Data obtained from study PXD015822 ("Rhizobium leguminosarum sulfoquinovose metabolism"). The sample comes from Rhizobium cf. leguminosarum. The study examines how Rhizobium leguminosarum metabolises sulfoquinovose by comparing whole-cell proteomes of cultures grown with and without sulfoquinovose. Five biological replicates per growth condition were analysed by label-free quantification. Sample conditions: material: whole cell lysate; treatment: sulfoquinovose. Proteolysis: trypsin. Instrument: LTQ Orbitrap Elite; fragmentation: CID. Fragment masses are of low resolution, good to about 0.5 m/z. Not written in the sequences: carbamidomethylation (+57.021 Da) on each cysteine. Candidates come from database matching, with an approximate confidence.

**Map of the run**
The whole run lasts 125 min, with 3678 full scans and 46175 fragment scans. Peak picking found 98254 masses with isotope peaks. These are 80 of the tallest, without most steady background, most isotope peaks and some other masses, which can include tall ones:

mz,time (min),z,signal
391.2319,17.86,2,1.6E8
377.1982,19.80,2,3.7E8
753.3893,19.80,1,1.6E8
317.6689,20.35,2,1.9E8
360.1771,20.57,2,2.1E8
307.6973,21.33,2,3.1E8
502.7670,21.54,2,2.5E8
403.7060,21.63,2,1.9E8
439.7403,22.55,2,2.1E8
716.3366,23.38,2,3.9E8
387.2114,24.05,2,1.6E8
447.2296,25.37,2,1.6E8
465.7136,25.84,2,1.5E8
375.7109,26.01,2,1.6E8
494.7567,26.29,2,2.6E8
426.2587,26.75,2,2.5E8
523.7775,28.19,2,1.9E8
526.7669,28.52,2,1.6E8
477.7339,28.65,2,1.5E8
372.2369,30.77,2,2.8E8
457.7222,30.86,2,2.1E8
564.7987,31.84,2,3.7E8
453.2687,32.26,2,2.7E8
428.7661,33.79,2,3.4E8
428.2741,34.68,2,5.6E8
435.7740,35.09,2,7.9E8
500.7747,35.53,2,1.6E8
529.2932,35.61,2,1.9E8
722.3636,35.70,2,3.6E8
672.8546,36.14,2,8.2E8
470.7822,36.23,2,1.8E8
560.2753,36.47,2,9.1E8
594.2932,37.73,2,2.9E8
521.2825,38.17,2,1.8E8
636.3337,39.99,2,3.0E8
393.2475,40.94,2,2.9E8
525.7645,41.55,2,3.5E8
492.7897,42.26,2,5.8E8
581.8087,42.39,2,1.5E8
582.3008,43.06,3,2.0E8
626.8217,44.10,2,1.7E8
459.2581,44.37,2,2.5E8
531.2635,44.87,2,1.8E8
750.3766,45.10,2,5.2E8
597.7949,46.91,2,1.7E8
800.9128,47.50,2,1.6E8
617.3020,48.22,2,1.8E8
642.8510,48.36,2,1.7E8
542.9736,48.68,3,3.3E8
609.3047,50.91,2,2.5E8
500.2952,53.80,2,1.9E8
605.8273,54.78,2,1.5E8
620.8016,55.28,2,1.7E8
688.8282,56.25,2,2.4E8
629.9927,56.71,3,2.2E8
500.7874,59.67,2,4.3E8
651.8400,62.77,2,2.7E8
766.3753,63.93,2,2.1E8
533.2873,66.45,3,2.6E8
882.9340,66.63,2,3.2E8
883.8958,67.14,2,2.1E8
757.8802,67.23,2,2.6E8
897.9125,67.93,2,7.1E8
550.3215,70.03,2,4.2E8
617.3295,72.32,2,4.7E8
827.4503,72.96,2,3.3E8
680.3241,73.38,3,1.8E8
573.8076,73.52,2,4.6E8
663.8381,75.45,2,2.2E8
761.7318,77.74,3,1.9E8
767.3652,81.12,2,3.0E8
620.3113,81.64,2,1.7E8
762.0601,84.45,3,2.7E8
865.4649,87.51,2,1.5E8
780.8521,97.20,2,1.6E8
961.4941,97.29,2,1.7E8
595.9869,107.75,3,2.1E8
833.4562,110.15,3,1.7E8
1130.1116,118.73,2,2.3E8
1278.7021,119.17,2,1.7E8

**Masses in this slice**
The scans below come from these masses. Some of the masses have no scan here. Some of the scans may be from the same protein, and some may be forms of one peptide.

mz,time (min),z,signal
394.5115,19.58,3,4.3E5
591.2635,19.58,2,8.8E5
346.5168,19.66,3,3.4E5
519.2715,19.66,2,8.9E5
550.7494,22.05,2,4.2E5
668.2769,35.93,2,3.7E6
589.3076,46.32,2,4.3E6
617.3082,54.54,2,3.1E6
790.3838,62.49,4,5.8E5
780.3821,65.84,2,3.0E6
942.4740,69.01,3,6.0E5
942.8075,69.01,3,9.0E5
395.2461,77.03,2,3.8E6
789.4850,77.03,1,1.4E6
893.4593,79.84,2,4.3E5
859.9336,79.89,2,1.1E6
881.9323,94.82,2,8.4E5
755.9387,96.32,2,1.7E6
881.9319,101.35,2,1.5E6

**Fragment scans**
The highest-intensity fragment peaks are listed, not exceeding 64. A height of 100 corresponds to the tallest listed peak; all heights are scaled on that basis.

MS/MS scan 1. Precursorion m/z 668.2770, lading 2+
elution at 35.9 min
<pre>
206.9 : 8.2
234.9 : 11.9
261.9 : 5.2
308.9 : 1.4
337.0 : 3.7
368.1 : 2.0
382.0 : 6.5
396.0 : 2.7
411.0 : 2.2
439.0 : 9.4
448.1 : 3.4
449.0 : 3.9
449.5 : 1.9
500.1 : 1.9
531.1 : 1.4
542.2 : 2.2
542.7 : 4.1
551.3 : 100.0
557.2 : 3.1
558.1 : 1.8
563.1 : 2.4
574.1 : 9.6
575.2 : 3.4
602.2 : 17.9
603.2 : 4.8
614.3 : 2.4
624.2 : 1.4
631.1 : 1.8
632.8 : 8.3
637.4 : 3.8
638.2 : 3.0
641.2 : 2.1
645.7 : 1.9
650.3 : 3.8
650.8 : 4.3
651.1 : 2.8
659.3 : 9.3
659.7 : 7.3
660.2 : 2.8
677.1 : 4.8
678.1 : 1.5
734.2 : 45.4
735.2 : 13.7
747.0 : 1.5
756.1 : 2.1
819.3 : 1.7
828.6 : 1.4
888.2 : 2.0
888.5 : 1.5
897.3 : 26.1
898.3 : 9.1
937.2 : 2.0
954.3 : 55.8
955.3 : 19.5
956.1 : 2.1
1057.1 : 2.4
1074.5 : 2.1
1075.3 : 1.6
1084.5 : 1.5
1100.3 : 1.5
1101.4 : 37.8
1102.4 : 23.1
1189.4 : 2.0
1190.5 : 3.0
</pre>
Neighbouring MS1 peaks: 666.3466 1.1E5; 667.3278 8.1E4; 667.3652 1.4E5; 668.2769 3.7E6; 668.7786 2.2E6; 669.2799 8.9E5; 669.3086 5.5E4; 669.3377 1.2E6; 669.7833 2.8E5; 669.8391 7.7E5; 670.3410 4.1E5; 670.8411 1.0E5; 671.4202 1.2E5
Suggested sequence: AYFGYGNDEGDK
Assignment confidence: 0.80
Competing matches: AYFGYGNDGEDK, probability 0.05
What each peak is (top candidate): 206.9: a2, 234.9: b2, 261.9: y2, 382.0: b3, 411.0: a4, 439.0: b4, 448.1: y4, 449.0: y8^2, 551.3: y10^2, 563.1: y5, 574.1: a5, 602.2: b5, 603.2: b5 iso1, 632.8: y11^2, 641.2: b6-18, 677.1: y6, 678.1: y6 iso1, 734.2: y7, 735.2: y7 iso1, 756.1: b7-17, 897.3: y8, 898.3: y8 iso1, 937.2: y9-17, 954.3: y9, 955.3: y9 iso1, 1074.5: b10, 1075.3: b10 iso1, 1101.4: y10, 1102.4: y10 iso1, 1189.4: b11

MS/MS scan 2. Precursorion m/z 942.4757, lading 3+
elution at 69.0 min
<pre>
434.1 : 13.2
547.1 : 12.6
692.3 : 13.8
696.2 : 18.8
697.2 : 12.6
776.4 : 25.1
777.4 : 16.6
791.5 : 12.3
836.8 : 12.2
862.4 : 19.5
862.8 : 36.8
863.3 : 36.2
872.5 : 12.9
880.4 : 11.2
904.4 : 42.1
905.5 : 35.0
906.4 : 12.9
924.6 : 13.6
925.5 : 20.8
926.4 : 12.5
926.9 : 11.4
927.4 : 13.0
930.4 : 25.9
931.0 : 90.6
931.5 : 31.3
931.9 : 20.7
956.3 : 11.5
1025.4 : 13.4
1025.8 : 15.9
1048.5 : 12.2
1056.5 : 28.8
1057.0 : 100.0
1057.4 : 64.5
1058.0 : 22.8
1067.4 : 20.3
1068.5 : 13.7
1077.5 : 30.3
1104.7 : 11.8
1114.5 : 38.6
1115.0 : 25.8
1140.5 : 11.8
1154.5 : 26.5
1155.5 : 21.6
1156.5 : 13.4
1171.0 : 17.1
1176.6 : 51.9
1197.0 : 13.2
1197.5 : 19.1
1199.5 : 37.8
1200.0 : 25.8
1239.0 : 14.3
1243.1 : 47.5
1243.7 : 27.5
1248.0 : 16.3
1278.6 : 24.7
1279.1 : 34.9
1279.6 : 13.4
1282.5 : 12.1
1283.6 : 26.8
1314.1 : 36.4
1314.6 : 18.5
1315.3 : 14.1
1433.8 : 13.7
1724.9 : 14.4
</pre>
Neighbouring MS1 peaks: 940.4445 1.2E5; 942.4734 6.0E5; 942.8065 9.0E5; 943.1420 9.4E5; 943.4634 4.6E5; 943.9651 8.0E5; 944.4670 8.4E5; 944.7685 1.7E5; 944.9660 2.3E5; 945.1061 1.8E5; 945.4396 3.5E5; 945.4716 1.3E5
Suggested sequence: QAAASGLDPYKPSSGIQSYGAGTALTWK
Assignment confidence: 0.99
What each peak is: 434.1: y3, 696.2: b8-18, 776.4: y7, 836.8: b17^2, 862.8: y17^2, 880.4: b18^2, 904.4: y9, 926.9: y18^2, 1025.8: b21^2, 1057.0: y20^2, 1067.4: y10, 1068.5: y10 iso1, 1104.7: b23^2, 1114.5: y21^2, 1140.5: b24^2, 1154.5: y11, 1155.5: y11 iso1, 1171.0: y22^2, 1197.0: b25^2, 1199.5: b12, 1243.1: y24^2, 1278.6: y25^2, 1282.5: y12, 1314.1: y26^2

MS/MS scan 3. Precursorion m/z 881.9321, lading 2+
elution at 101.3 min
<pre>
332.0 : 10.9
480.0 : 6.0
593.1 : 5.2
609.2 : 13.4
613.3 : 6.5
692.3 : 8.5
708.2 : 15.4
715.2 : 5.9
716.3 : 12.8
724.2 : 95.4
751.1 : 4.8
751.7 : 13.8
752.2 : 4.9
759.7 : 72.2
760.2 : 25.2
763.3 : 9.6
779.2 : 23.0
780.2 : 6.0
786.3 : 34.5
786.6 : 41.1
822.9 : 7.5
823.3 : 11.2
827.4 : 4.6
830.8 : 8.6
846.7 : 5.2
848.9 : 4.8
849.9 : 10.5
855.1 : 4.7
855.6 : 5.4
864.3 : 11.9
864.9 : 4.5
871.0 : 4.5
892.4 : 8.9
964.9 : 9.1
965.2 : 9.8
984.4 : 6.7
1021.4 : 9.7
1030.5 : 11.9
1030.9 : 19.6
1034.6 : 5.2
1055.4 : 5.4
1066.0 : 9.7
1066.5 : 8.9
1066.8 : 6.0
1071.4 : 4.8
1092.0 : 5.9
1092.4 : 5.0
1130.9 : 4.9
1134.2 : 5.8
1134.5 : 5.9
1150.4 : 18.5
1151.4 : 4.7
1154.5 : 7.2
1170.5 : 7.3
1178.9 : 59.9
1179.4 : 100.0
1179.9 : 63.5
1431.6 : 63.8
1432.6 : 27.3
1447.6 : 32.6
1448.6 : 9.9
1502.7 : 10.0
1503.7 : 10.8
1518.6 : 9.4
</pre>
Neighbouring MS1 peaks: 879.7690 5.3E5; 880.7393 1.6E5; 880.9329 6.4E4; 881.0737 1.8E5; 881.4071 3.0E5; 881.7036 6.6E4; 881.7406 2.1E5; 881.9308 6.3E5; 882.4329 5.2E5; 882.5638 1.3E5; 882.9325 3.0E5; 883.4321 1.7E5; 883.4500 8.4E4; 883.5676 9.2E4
Suggested sequence: MIAPSLEEIAVEM[Oxidation]EGK
Assignment confidence: 0.95
What each peak is: 480.0: y4, 609.2: y5, 613.3: b6, 708.2: y6, 724.2: y13^2 or b7-18, 759.7: y14^2, 779.2: y7, 780.2: y7 iso1, 892.4: y8, 984.4: b9, 1021.4: y9, 1055.4: b10, 1150.4: y10, 1151.4: y10 iso1, 1154.5: b11, 1447.6: y13, 1448.6: y13 iso1, 1518.6: y14

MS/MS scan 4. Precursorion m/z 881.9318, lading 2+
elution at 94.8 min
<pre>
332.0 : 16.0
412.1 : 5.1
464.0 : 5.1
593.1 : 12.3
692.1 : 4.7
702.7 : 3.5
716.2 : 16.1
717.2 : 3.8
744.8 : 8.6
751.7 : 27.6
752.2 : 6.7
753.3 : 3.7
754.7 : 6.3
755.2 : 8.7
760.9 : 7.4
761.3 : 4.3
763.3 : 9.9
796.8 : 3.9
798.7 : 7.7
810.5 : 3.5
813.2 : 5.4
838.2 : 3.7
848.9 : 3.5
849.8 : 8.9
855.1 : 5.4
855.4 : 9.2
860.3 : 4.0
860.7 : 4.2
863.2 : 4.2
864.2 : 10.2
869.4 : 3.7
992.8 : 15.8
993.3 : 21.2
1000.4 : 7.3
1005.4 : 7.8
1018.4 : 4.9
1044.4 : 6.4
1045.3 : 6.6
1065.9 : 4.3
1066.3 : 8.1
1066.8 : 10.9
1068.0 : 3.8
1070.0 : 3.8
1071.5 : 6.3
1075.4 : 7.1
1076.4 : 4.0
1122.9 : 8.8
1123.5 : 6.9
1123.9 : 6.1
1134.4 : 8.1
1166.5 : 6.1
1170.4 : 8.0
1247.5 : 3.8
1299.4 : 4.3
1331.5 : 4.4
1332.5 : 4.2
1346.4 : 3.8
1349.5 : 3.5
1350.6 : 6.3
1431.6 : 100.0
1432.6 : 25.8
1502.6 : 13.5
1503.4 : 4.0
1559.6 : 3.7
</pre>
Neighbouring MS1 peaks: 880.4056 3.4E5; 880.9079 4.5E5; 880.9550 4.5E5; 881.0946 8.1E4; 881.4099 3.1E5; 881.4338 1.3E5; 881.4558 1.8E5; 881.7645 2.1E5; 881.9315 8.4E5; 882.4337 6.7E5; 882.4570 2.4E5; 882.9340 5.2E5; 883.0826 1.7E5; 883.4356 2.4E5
Suggested sequence: M[Oxidation]IAPSLEEIAVEMEGK
Assignment confidence: 0.99
What each peak is: 332.0: b3, 464.0: y4, 593.1: y5, 692.1: y6, 716.2: y13^2, 751.7: y14^2, 763.3: y7, 869.4: b8-18, 1000.4: b9, 1005.4: y9, 1071.5: b10, 1134.4: y10, 1170.4: b11, 1247.5: y11, 1299.4: b12, 1431.6: y13, 1432.6: y13 iso1, 1502.6: y14, 1503.4: y14 iso1, 1559.6: b14

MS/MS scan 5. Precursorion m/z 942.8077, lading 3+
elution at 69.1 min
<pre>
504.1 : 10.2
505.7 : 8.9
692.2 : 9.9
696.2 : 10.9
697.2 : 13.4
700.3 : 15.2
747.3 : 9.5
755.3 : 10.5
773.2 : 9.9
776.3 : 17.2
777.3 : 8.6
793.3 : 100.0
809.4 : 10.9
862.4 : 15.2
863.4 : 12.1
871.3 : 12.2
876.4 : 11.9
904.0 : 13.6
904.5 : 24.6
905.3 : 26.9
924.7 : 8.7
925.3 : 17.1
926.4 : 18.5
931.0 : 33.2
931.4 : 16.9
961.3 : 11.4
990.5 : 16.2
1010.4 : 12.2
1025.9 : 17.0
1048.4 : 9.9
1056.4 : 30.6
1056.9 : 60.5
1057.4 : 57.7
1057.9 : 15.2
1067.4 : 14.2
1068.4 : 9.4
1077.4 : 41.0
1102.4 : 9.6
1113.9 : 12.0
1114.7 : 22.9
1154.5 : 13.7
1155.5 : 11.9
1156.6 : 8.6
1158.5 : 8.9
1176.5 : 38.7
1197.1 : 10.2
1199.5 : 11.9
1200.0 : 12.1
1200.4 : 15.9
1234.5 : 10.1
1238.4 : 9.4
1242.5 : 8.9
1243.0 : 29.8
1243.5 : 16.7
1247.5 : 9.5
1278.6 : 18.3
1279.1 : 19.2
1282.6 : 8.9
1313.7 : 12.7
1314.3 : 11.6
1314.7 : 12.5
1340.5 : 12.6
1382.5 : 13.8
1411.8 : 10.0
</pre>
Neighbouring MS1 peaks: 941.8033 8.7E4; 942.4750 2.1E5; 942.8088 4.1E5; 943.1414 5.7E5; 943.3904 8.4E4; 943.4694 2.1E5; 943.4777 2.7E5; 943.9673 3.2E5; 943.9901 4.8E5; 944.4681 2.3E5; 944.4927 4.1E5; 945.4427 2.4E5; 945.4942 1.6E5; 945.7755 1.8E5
Suggested sequence: QAAASGLDPYKPSSGIQSYGAGTALTWK at M+1
Assignment confidence: 0.95
What each peak is: 696.2: b8-18, 776.3: y7, 777.3: y7 iso1, 793.3: b9-18, 862.4: y17^2, 904.5: y9, 926.4: y18^2, 961.3: b19^2, 1056.9: y20^2, 1067.4: y10, 1068.4: y10 iso1, 1102.4: b11, 1113.9: y21^2, 1154.5: y11, 1155.5: y11 iso1, 1199.5: b12, 1242.5: y24^2, 1278.6: y25^2, 1282.6: y12, 1313.7: y26^2

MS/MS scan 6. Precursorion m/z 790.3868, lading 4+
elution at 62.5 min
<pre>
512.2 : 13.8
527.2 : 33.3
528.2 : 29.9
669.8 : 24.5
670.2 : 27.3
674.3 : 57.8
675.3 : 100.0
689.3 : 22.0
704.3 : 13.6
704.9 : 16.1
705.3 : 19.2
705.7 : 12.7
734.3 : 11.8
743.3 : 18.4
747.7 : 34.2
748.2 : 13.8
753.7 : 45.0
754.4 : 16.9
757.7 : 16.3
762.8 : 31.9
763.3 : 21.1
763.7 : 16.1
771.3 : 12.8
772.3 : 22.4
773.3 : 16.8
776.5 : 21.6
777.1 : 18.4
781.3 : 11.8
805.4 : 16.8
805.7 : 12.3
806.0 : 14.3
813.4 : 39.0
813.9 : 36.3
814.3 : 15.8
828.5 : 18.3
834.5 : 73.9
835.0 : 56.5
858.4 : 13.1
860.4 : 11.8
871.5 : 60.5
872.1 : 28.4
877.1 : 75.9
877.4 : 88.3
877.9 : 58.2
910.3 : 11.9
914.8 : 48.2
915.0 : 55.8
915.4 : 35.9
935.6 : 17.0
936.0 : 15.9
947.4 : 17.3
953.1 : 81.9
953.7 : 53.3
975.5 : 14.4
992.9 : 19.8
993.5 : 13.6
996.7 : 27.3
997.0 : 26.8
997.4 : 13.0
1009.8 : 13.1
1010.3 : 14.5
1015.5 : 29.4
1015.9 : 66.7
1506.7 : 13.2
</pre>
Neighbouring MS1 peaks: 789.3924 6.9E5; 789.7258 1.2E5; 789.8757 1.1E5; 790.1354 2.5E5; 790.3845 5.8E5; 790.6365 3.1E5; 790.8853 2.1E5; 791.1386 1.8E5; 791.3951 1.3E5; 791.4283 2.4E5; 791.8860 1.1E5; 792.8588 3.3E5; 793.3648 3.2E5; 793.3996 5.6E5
Suggested sequence: LGMNLQSSTLKDDETGEPFHVQQADQIR at M+1
Assignment confidence: 0.98
What each peak is: 512.2: b5-17, 669.8: y11^2, 705.3: y18^3, 734.3: y12^2 or b20^3, 762.8: y13^2, 776.5: y20^3, 805.7: y21^3, 813.4: y14^2, 834.5: y22^3, 858.4: y7, 910.3: b17^2, 914.8: b25^3 or y24^3, 935.6: y16^2, 953.1: y25^3, 992.9: y17^2, 996.7: y26^3, 1506.7: y13-18

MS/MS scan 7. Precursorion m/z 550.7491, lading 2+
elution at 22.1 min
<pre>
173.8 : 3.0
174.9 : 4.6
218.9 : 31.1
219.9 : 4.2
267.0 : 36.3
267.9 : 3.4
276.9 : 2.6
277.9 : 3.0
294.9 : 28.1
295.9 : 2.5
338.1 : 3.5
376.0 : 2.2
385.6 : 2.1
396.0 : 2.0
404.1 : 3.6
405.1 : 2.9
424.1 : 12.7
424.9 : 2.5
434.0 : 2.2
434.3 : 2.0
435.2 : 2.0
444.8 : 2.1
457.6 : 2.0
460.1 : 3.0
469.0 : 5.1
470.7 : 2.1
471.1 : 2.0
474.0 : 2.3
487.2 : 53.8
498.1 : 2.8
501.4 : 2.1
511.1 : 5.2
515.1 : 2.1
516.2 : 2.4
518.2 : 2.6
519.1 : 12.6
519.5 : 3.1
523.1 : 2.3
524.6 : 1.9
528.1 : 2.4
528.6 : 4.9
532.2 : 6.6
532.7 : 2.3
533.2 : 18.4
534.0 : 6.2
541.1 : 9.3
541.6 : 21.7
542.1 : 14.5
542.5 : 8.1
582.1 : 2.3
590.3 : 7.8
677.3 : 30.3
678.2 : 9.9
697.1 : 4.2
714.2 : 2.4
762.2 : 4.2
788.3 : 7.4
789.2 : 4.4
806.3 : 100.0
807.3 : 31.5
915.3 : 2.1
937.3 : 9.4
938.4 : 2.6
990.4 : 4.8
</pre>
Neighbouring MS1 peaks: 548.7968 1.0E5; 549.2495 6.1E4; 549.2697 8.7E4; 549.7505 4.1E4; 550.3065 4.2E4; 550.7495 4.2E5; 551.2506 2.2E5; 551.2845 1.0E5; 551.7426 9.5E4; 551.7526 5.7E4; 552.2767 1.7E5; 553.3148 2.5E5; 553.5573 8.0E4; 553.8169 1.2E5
Suggested sequence: YMESADGTVK
Assignment confidence: 0.99
What each peak is: 267.0: a2, 276.9: b2-18, 294.9: b2, 396.0: a3, 404.1: y4, 424.1: b3, 511.1: b4, 519.1: y5, 541.6: precursor-18^2, 582.1: b5, 590.3: y6, 677.3: y7, 678.2: y7 iso1, 697.1: b6, 788.3: y8-18, 806.3: y8, 807.3: y8 iso1, 937.3: y9, 938.4: y9 iso1

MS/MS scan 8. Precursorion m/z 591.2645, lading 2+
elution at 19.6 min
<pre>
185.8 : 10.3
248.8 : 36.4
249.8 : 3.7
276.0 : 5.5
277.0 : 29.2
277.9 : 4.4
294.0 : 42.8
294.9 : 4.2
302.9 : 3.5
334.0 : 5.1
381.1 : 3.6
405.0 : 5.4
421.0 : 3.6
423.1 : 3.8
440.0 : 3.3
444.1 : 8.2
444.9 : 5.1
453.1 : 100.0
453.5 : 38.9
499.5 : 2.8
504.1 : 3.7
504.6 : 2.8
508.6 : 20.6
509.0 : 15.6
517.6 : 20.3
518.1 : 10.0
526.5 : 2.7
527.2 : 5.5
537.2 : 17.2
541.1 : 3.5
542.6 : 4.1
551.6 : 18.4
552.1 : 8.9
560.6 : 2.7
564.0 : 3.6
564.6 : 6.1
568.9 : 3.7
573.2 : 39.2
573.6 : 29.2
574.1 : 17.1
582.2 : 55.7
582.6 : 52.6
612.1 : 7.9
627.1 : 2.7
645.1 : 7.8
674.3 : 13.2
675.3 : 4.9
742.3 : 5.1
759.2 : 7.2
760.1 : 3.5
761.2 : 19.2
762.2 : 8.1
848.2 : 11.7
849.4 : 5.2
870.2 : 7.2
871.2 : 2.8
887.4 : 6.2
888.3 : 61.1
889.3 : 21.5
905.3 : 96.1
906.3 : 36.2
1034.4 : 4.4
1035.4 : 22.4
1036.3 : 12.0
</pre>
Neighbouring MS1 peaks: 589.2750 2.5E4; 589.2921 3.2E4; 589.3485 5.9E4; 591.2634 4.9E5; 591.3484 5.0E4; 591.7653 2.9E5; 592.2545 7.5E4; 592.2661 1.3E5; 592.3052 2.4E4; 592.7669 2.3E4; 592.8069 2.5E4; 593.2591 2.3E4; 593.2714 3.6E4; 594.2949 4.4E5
Suggested sequence: FEGSSHNEFK
Assignment confidence: 0.99
What each peak is: 276.0: y2-18, 277.0: b2, 294.0: y2, 334.0: b3, 381.1: y6^2, 405.0: y3-18, 421.0: b4, 423.1: y3, 444.1: y8-18^2, 453.1: y8^2, 508.6: y9-18^2, 517.6: y9^2, 537.2: y4, 582.2: precursor-18^2, 627.1: b6-18, 645.1: b6, 674.3: y5, 675.3: y5 iso1, 742.3: b7-17, 759.2: b7, 760.1: b7 iso1, 761.2: y6, 762.2: y6 iso1, 848.2: y7, 849.4: y7 iso1, 870.2: b8-18, 887.4: y8-18, 888.3: b8, 889.3: b8 iso1, 905.3: y8, 906.3: y8 iso1, 1034.4: y9, 1035.4: b9, 1036.3: b9 iso1

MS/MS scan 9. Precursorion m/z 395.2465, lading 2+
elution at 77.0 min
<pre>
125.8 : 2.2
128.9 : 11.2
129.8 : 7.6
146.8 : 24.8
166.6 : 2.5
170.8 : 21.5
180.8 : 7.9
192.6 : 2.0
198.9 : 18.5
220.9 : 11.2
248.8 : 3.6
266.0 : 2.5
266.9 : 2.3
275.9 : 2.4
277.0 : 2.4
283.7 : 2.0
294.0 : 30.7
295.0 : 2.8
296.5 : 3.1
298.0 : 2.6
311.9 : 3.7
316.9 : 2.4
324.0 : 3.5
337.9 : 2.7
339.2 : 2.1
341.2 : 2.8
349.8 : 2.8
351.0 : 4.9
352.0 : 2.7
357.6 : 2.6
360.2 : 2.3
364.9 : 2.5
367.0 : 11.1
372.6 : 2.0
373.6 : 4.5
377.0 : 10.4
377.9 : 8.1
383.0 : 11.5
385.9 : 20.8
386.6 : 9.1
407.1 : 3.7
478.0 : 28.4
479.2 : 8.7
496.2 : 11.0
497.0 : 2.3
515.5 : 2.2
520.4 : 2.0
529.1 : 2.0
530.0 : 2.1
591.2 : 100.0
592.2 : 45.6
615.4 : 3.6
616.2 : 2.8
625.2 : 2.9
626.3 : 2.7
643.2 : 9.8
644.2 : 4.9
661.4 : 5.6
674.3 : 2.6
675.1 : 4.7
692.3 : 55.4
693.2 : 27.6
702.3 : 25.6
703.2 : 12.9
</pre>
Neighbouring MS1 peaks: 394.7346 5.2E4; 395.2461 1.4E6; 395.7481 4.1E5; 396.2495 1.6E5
Suggested sequence: PTLAIFK
Assignment confidence: 0.99
What each peak is: 128.9: y1-18, 146.8: y1, 170.8: a2, 180.8: b2-18, 198.9: b2, 275.9: y2-18, 277.0: y2-17, 294.0: y2, 311.9: b3, 383.0: b4, 385.9: precursor-18^2, 407.1: y3, 478.0: y4, 479.2: y4 iso1, 496.2: b5, 591.2: y5, 592.2: y5 iso1, 625.2: b6-18, 643.2: b6, 644.2: b6 iso1, 674.3: y6-18, 692.3: y6, 693.2: y6 iso1

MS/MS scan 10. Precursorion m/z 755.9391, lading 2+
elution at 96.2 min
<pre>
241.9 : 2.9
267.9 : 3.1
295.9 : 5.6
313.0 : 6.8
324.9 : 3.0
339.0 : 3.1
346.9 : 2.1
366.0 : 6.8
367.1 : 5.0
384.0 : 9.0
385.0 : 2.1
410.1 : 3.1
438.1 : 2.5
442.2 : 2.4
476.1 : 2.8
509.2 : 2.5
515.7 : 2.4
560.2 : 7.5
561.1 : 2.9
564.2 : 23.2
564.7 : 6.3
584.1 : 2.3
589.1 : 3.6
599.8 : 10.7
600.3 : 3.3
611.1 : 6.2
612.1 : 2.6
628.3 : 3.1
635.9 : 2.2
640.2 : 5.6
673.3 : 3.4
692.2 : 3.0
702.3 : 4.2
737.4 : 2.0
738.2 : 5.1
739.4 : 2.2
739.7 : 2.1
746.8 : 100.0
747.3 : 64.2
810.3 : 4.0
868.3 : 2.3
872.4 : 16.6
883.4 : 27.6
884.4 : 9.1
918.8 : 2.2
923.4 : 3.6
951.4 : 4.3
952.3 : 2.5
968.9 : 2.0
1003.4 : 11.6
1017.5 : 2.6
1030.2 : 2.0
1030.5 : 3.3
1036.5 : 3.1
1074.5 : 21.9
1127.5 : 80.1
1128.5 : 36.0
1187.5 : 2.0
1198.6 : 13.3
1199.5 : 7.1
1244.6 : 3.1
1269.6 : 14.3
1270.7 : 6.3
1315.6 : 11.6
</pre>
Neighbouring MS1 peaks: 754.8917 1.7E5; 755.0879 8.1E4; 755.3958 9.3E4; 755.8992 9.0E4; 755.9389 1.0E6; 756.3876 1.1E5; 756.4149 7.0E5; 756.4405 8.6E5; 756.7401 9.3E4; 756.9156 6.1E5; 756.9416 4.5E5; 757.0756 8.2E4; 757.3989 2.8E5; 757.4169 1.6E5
Suggested sequence: QLAAPFPLLSAVGAR
Assignment confidence: 0.99
What each peak is: 241.9: b2, 313.0: b3, 366.0: b4-18, 384.0: b4, 442.2: y9^2, 515.7: y10^2, 560.2: y6, 561.1: y6 iso1, 564.2: y11^2, 599.8: y12^2, 600.3: a6, 628.3: b6, 673.3: y7, 746.8: precursor-18^2, 883.4: y9, 884.4: y9 iso1, 923.4: a9, 951.4: b9, 952.3: b9 iso1, 1030.5: y10, 1127.5: y11, 1128.5: y11 iso1, 1198.6: y12, 1199.5: y12 iso1, 1269.6: y13, 1270.7: y13 iso1

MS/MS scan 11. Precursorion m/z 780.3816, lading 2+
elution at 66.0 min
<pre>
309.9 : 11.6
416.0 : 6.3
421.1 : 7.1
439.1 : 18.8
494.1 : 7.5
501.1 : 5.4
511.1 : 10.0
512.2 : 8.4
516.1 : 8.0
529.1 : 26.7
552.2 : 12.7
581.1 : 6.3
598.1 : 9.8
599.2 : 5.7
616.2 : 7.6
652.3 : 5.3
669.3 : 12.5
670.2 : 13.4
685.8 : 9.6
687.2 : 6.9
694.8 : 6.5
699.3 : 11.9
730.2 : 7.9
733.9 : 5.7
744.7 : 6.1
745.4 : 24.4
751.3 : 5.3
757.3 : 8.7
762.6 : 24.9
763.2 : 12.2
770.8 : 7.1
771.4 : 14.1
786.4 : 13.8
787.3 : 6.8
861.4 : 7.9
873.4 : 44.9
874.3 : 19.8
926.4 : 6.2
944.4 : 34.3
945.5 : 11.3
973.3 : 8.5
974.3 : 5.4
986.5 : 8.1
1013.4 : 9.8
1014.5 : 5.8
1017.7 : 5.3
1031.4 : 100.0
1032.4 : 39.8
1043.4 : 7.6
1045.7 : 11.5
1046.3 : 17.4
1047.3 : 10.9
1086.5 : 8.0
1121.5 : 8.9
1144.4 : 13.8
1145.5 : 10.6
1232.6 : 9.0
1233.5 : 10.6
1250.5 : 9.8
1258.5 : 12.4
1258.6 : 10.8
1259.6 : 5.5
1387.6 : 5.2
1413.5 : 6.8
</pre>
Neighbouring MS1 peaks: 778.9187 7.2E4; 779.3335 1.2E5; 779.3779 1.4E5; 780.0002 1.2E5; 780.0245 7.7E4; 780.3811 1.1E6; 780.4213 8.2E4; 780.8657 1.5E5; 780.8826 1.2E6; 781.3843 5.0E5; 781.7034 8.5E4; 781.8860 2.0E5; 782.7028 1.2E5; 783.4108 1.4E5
Suggested sequence: ATENLSASSFLEYK
Assignment confidence: 0.99
What each peak is: 309.9: y2, 416.0: b4, 421.1: y3-18, 439.1: y3, 501.1: a5, 511.1: b5-18, 516.1: y9^2, 529.1: b5, 552.2: y4, 598.1: b6-18, 616.2: b6, 669.3: b7-18, 670.2: b7-17, 687.2: b7, 699.3: y5, 744.7: y13^2, 757.3: b8-17, 771.4: precursor-18^2, 786.4: y6, 787.3: y6 iso1, 861.4: b9, 873.4: y7, 874.3: y7 iso1, 926.4: y8-18, 944.4: y8, 945.5: y8 iso1, 1013.4: y9-18, 1031.4: y9, 1032.4: y9 iso1, 1121.5: b11, 1144.4: y10, 1145.5: y10 iso1, 1232.6: b12-18, 1233.5: b12-17, 1250.5: b12, 1258.5: y11, 1387.6: y12, 1413.5: b13

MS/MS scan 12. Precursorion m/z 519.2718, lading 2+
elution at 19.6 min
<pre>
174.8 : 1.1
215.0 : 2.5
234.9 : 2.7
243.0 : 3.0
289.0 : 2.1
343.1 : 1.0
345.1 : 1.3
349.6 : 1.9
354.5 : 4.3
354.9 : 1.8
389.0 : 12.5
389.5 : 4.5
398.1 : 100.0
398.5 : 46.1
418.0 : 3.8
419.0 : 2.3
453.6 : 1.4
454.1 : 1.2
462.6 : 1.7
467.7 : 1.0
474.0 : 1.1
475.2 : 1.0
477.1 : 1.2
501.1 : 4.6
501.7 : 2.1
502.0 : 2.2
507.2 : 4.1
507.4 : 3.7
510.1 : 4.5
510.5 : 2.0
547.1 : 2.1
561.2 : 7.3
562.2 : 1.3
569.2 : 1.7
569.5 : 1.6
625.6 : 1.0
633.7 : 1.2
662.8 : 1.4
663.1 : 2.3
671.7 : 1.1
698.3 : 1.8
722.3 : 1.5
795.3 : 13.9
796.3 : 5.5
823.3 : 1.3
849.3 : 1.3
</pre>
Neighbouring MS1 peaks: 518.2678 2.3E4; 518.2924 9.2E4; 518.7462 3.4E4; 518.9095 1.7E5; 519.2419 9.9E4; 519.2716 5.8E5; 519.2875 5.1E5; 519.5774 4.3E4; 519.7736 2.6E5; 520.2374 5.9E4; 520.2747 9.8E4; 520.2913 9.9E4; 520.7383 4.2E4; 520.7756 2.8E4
Suggested sequence: LEPHSEGLR
Assignment confidence: 0.95
What each peak is: 215.0: a2, 243.0: b2, 389.0: y7-18^2, 398.1: y7^2, 510.1: precursor-18^2, 561.2: y5, 562.2: y5 iso1, 795.3: y7, 796.3: y7 iso1

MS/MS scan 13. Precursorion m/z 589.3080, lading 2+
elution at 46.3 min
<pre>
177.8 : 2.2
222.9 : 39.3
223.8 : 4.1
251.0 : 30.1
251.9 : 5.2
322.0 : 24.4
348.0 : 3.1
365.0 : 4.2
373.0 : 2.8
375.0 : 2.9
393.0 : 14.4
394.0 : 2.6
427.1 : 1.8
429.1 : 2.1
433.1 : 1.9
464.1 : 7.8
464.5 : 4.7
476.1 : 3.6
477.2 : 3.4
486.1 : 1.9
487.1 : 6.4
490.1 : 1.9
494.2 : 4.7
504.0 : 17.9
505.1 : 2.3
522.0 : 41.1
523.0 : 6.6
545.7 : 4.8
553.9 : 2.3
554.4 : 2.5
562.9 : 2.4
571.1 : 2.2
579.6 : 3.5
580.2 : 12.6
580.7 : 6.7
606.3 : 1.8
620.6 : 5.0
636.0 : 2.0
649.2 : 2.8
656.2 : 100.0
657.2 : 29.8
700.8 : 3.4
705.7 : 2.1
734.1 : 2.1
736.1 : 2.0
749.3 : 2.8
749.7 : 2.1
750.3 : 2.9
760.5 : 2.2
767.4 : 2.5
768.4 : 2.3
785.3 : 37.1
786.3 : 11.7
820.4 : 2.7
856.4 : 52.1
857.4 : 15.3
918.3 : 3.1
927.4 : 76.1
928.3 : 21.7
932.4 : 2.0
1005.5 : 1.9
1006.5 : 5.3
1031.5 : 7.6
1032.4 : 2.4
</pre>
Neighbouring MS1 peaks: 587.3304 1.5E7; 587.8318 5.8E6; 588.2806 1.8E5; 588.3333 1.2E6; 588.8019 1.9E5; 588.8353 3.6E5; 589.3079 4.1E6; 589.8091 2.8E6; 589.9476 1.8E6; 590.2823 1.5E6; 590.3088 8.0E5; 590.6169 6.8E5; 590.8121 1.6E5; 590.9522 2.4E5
Suggested sequence: SYAAEPDALIK
Assignment confidence: 0.99
What each peak is: 222.9: a2, 251.0: b2, 322.0: b3, 365.0: a4, 373.0: y3, 375.0: b4-18, 393.0: b4, 394.0: b4 iso1, 464.1: y9^2, 504.0: b5-18, 505.1: b5-18 iso1, 522.0: b5, 523.0: b5 iso1, 545.7: y10^2, 580.2: precursor-18^2, 656.2: y6, 657.2: y6 iso1, 734.1: b7, 785.3: y7, 786.3: y7 iso1, 856.4: y8, 857.4: y8 iso1, 918.3: b9, 927.4: y9, 928.3: y9 iso1, 1031.5: b10, 1032.4: b10 iso1

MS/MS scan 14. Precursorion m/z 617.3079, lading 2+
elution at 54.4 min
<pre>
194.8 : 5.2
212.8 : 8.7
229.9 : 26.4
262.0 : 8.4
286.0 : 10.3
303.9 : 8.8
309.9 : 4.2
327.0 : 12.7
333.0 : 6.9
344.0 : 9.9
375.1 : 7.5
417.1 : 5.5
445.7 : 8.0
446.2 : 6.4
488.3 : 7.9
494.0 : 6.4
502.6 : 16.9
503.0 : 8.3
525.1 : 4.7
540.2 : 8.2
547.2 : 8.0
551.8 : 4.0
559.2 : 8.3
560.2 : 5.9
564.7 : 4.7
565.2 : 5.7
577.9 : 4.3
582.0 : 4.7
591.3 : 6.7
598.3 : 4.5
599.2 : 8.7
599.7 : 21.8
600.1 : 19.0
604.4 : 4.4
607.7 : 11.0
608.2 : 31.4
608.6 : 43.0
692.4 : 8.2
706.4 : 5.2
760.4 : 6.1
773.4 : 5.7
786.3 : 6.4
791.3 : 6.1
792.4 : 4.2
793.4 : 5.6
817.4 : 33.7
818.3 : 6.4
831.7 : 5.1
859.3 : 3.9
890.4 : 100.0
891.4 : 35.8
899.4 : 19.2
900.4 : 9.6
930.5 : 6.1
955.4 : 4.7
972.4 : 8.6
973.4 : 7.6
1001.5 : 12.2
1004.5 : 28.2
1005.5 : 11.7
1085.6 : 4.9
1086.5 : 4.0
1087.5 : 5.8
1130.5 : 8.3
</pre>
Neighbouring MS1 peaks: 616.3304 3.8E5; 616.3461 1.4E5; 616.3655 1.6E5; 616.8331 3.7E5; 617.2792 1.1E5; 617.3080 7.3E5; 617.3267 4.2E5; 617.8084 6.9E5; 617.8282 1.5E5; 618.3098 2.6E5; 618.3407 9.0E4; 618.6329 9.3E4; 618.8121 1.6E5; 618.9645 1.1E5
Suggested sequence: NDNPSFALIDK
Assignment confidence: 0.99
What each peak is: 212.8: b2-17, 229.9: b2, 262.0: y2, 327.0: b3-17, 344.0: b3, 375.1: y3, 445.7: y8^2, 488.3: y4, 502.6: y9^2, 559.2: y5, 608.6: precursor-18^2, 706.4: y6, 793.4: y7, 859.3: b8, 890.4: y8, 891.4: y8 iso1, 955.4: b9-17, 972.4: b9, 1004.5: y9, 1005.5: y9 iso1, 1087.5: b10

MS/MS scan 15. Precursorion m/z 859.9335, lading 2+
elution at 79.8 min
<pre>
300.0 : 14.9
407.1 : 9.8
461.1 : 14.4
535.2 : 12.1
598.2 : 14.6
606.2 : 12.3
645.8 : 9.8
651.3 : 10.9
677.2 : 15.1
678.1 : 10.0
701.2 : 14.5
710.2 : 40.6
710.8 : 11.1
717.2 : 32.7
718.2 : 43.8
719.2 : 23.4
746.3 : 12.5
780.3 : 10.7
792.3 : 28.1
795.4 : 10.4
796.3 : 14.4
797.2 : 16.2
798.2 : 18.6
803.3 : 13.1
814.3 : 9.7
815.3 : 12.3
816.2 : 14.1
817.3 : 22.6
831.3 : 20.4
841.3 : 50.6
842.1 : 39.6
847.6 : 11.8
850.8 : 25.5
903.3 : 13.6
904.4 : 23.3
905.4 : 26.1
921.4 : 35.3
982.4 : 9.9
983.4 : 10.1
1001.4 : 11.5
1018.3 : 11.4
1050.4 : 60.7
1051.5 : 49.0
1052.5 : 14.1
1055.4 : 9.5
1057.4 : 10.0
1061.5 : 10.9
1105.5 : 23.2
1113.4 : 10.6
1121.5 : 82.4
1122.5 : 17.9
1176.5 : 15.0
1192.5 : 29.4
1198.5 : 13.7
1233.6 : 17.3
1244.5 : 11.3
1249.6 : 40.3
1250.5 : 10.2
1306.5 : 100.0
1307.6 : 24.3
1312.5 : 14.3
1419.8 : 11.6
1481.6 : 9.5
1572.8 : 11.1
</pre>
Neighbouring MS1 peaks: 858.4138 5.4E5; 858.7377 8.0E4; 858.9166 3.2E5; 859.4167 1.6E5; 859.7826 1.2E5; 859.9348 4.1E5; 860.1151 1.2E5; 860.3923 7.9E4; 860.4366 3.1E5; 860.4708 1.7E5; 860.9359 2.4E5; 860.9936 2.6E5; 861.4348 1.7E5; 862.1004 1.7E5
Suggested sequence: IWWGASSNATAVWAAK
Assignment confidence: 0.95
What each peak is: 300.0: b2, 701.2: b6, 710.2: y14^2, 746.3: y7, 803.3: y15^2, 817.3: y8, 850.8: precursor-18^2, 1018.3: y10, 1057.4: b10-17, 1105.5: y11, 1176.5: y12, 1233.6: y13, 1244.5: b12, 1419.8: y14, 1572.8: b15

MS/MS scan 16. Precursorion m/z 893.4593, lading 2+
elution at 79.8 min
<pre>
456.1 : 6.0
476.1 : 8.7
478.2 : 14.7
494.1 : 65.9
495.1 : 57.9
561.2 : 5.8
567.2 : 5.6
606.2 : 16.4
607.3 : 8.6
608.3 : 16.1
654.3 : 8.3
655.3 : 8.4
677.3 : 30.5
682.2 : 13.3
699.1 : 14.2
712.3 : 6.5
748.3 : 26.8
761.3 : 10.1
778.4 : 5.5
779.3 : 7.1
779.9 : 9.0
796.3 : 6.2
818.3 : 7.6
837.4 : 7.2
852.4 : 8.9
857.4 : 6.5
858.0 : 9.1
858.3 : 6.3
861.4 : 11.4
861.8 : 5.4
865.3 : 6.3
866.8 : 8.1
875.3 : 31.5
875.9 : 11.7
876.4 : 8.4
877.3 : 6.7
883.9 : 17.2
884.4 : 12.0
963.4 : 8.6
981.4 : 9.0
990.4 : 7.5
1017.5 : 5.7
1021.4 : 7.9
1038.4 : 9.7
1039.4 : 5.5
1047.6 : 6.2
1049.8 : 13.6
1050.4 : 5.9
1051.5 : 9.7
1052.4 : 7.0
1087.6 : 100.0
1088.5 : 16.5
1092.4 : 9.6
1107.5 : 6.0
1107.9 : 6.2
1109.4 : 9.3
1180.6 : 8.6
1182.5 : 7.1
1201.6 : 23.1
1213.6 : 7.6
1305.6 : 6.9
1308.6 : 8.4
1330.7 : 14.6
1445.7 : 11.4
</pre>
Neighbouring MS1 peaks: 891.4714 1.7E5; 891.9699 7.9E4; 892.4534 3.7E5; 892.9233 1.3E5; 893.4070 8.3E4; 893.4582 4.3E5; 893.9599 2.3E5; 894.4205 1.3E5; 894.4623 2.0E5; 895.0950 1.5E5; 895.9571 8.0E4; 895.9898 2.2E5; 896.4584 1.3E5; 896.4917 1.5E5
Suggested sequence: LNIDENPELAAQFGVR
Assignment confidence: 0.99
What each peak is: 456.1: b4, 478.2: y4, 567.2: b5-18, 606.2: y5, 607.3: y5 iso1, 677.3: y6, 682.2: b6-17, 748.3: y7, 778.4: b7-18, 779.3: b7-17, 779.9: y14^2, 796.3: b7, 861.4: y8, 884.4: precursor-18^2, 990.4: y9, 1021.4: b9-17, 1038.4: b9, 1039.4: b9 iso1, 1087.6: y10, 1088.5: y10 iso1, 1092.4: b10-17, 1109.4: b10, 1180.6: b11, 1201.6: y11, 1308.6: b12, 1330.7: y12, 1445.7: y13

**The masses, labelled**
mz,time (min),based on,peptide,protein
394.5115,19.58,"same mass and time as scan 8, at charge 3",FEGSSHNEFK,MipA/OmpV family protein (A0A7M3DQ06)
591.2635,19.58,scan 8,FEGSSHNEFK,MipA/OmpV family protein (A0A7M3DQ06)
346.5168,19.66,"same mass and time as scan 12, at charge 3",LEPHSEGLR,LLM class flavin-dependent oxidoreductase (A0AB35FFB8)
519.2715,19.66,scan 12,LEPHSEGLR,LLM class flavin-dependent oxidoreductase (A0AB35FFB8)
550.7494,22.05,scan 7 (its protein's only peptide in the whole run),YMESADGTVK,Basal-body rod modification protein FlgD (A0A7W9ZP87) (rests on one peptide)
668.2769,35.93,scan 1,AYFGYGNDEGDK (uncertain),-
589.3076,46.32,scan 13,SYAAEPDALIK,LLM class flavin-dependent oxidoreductase (A0AB35FFB8)
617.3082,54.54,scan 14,NDNPSFALIDK,MipA/OmpV family protein (A0A7M3DQ06)
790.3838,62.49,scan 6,LGMNLQSSTLKDDETGEPFHVQQADQIR at M+1,LLM class flavin-dependent oxidoreductase (A0AB35FFB8)
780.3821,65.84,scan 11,ATENLSASSFLEYK,MipA/OmpV family protein (A0A7M3DQ06)
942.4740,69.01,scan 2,QAAASGLDPYKPSSGIQSYGAGTALTWK,MipA/OmpV family protein (A0A7M3DQ06)
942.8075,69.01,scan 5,QAAASGLDPYKPSSGIQSYGAGTALTWK at M+1,MipA/OmpV family protein (A0A7M3DQ06)
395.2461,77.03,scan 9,PTLAIFK,Thioredoxin (A0A2Z4YTI3)
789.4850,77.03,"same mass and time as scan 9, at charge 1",PTLAIFK,Thioredoxin (A0A2Z4YTI3)
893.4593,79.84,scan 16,LNIDENPELAAQFGVR,Thioredoxin (A0A2Z4YTI3)
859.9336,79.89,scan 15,IWWGASSNATAVWAAK,LLM class flavin-dependent oxidoreductase (A0AB35FFB8)
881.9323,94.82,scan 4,M[Oxidation]IAPSLEEIAVEMEGK,Thioredoxin (A0A2Z4YTI3)
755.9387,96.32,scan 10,QLAAPFPLLSAVGAR,LLM class flavin-dependent oxidoreductase (A0AB35FFB8)
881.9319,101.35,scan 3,MIAPSLEEIAVEM[Oxidation]EGK,Thioredoxin (A0A2Z4YTI3)

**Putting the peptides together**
- Scans 2, 5, 8, 11 and 14: 4 peptides of MipA/OmpV family protein (ELH90_03080, A0A7M3DQ06, Rhizobium leguminosarum). These scans cover residues 49-58, 78-88 and 193-234 of its 270 residues.
- Scans 3, 4, 9 and 16: 3 peptides of Thioredoxin (DLJ82_7223, A0A2Z4YTI3, Rhizobium leguminosarum). These scans cover residues 36-51, 57-72 and 75-81 of its 106 residues.
- Scans 6, 10, 12, 13 and 15: 5 peptides of LLM class flavin-dependent oxidoreductase (HFO74_18210, A0AB35FFB8, Rhizobium laguerreae). These scans cover residues 55-69, 172-180, 183-226 and 285-295 of its 340 residues.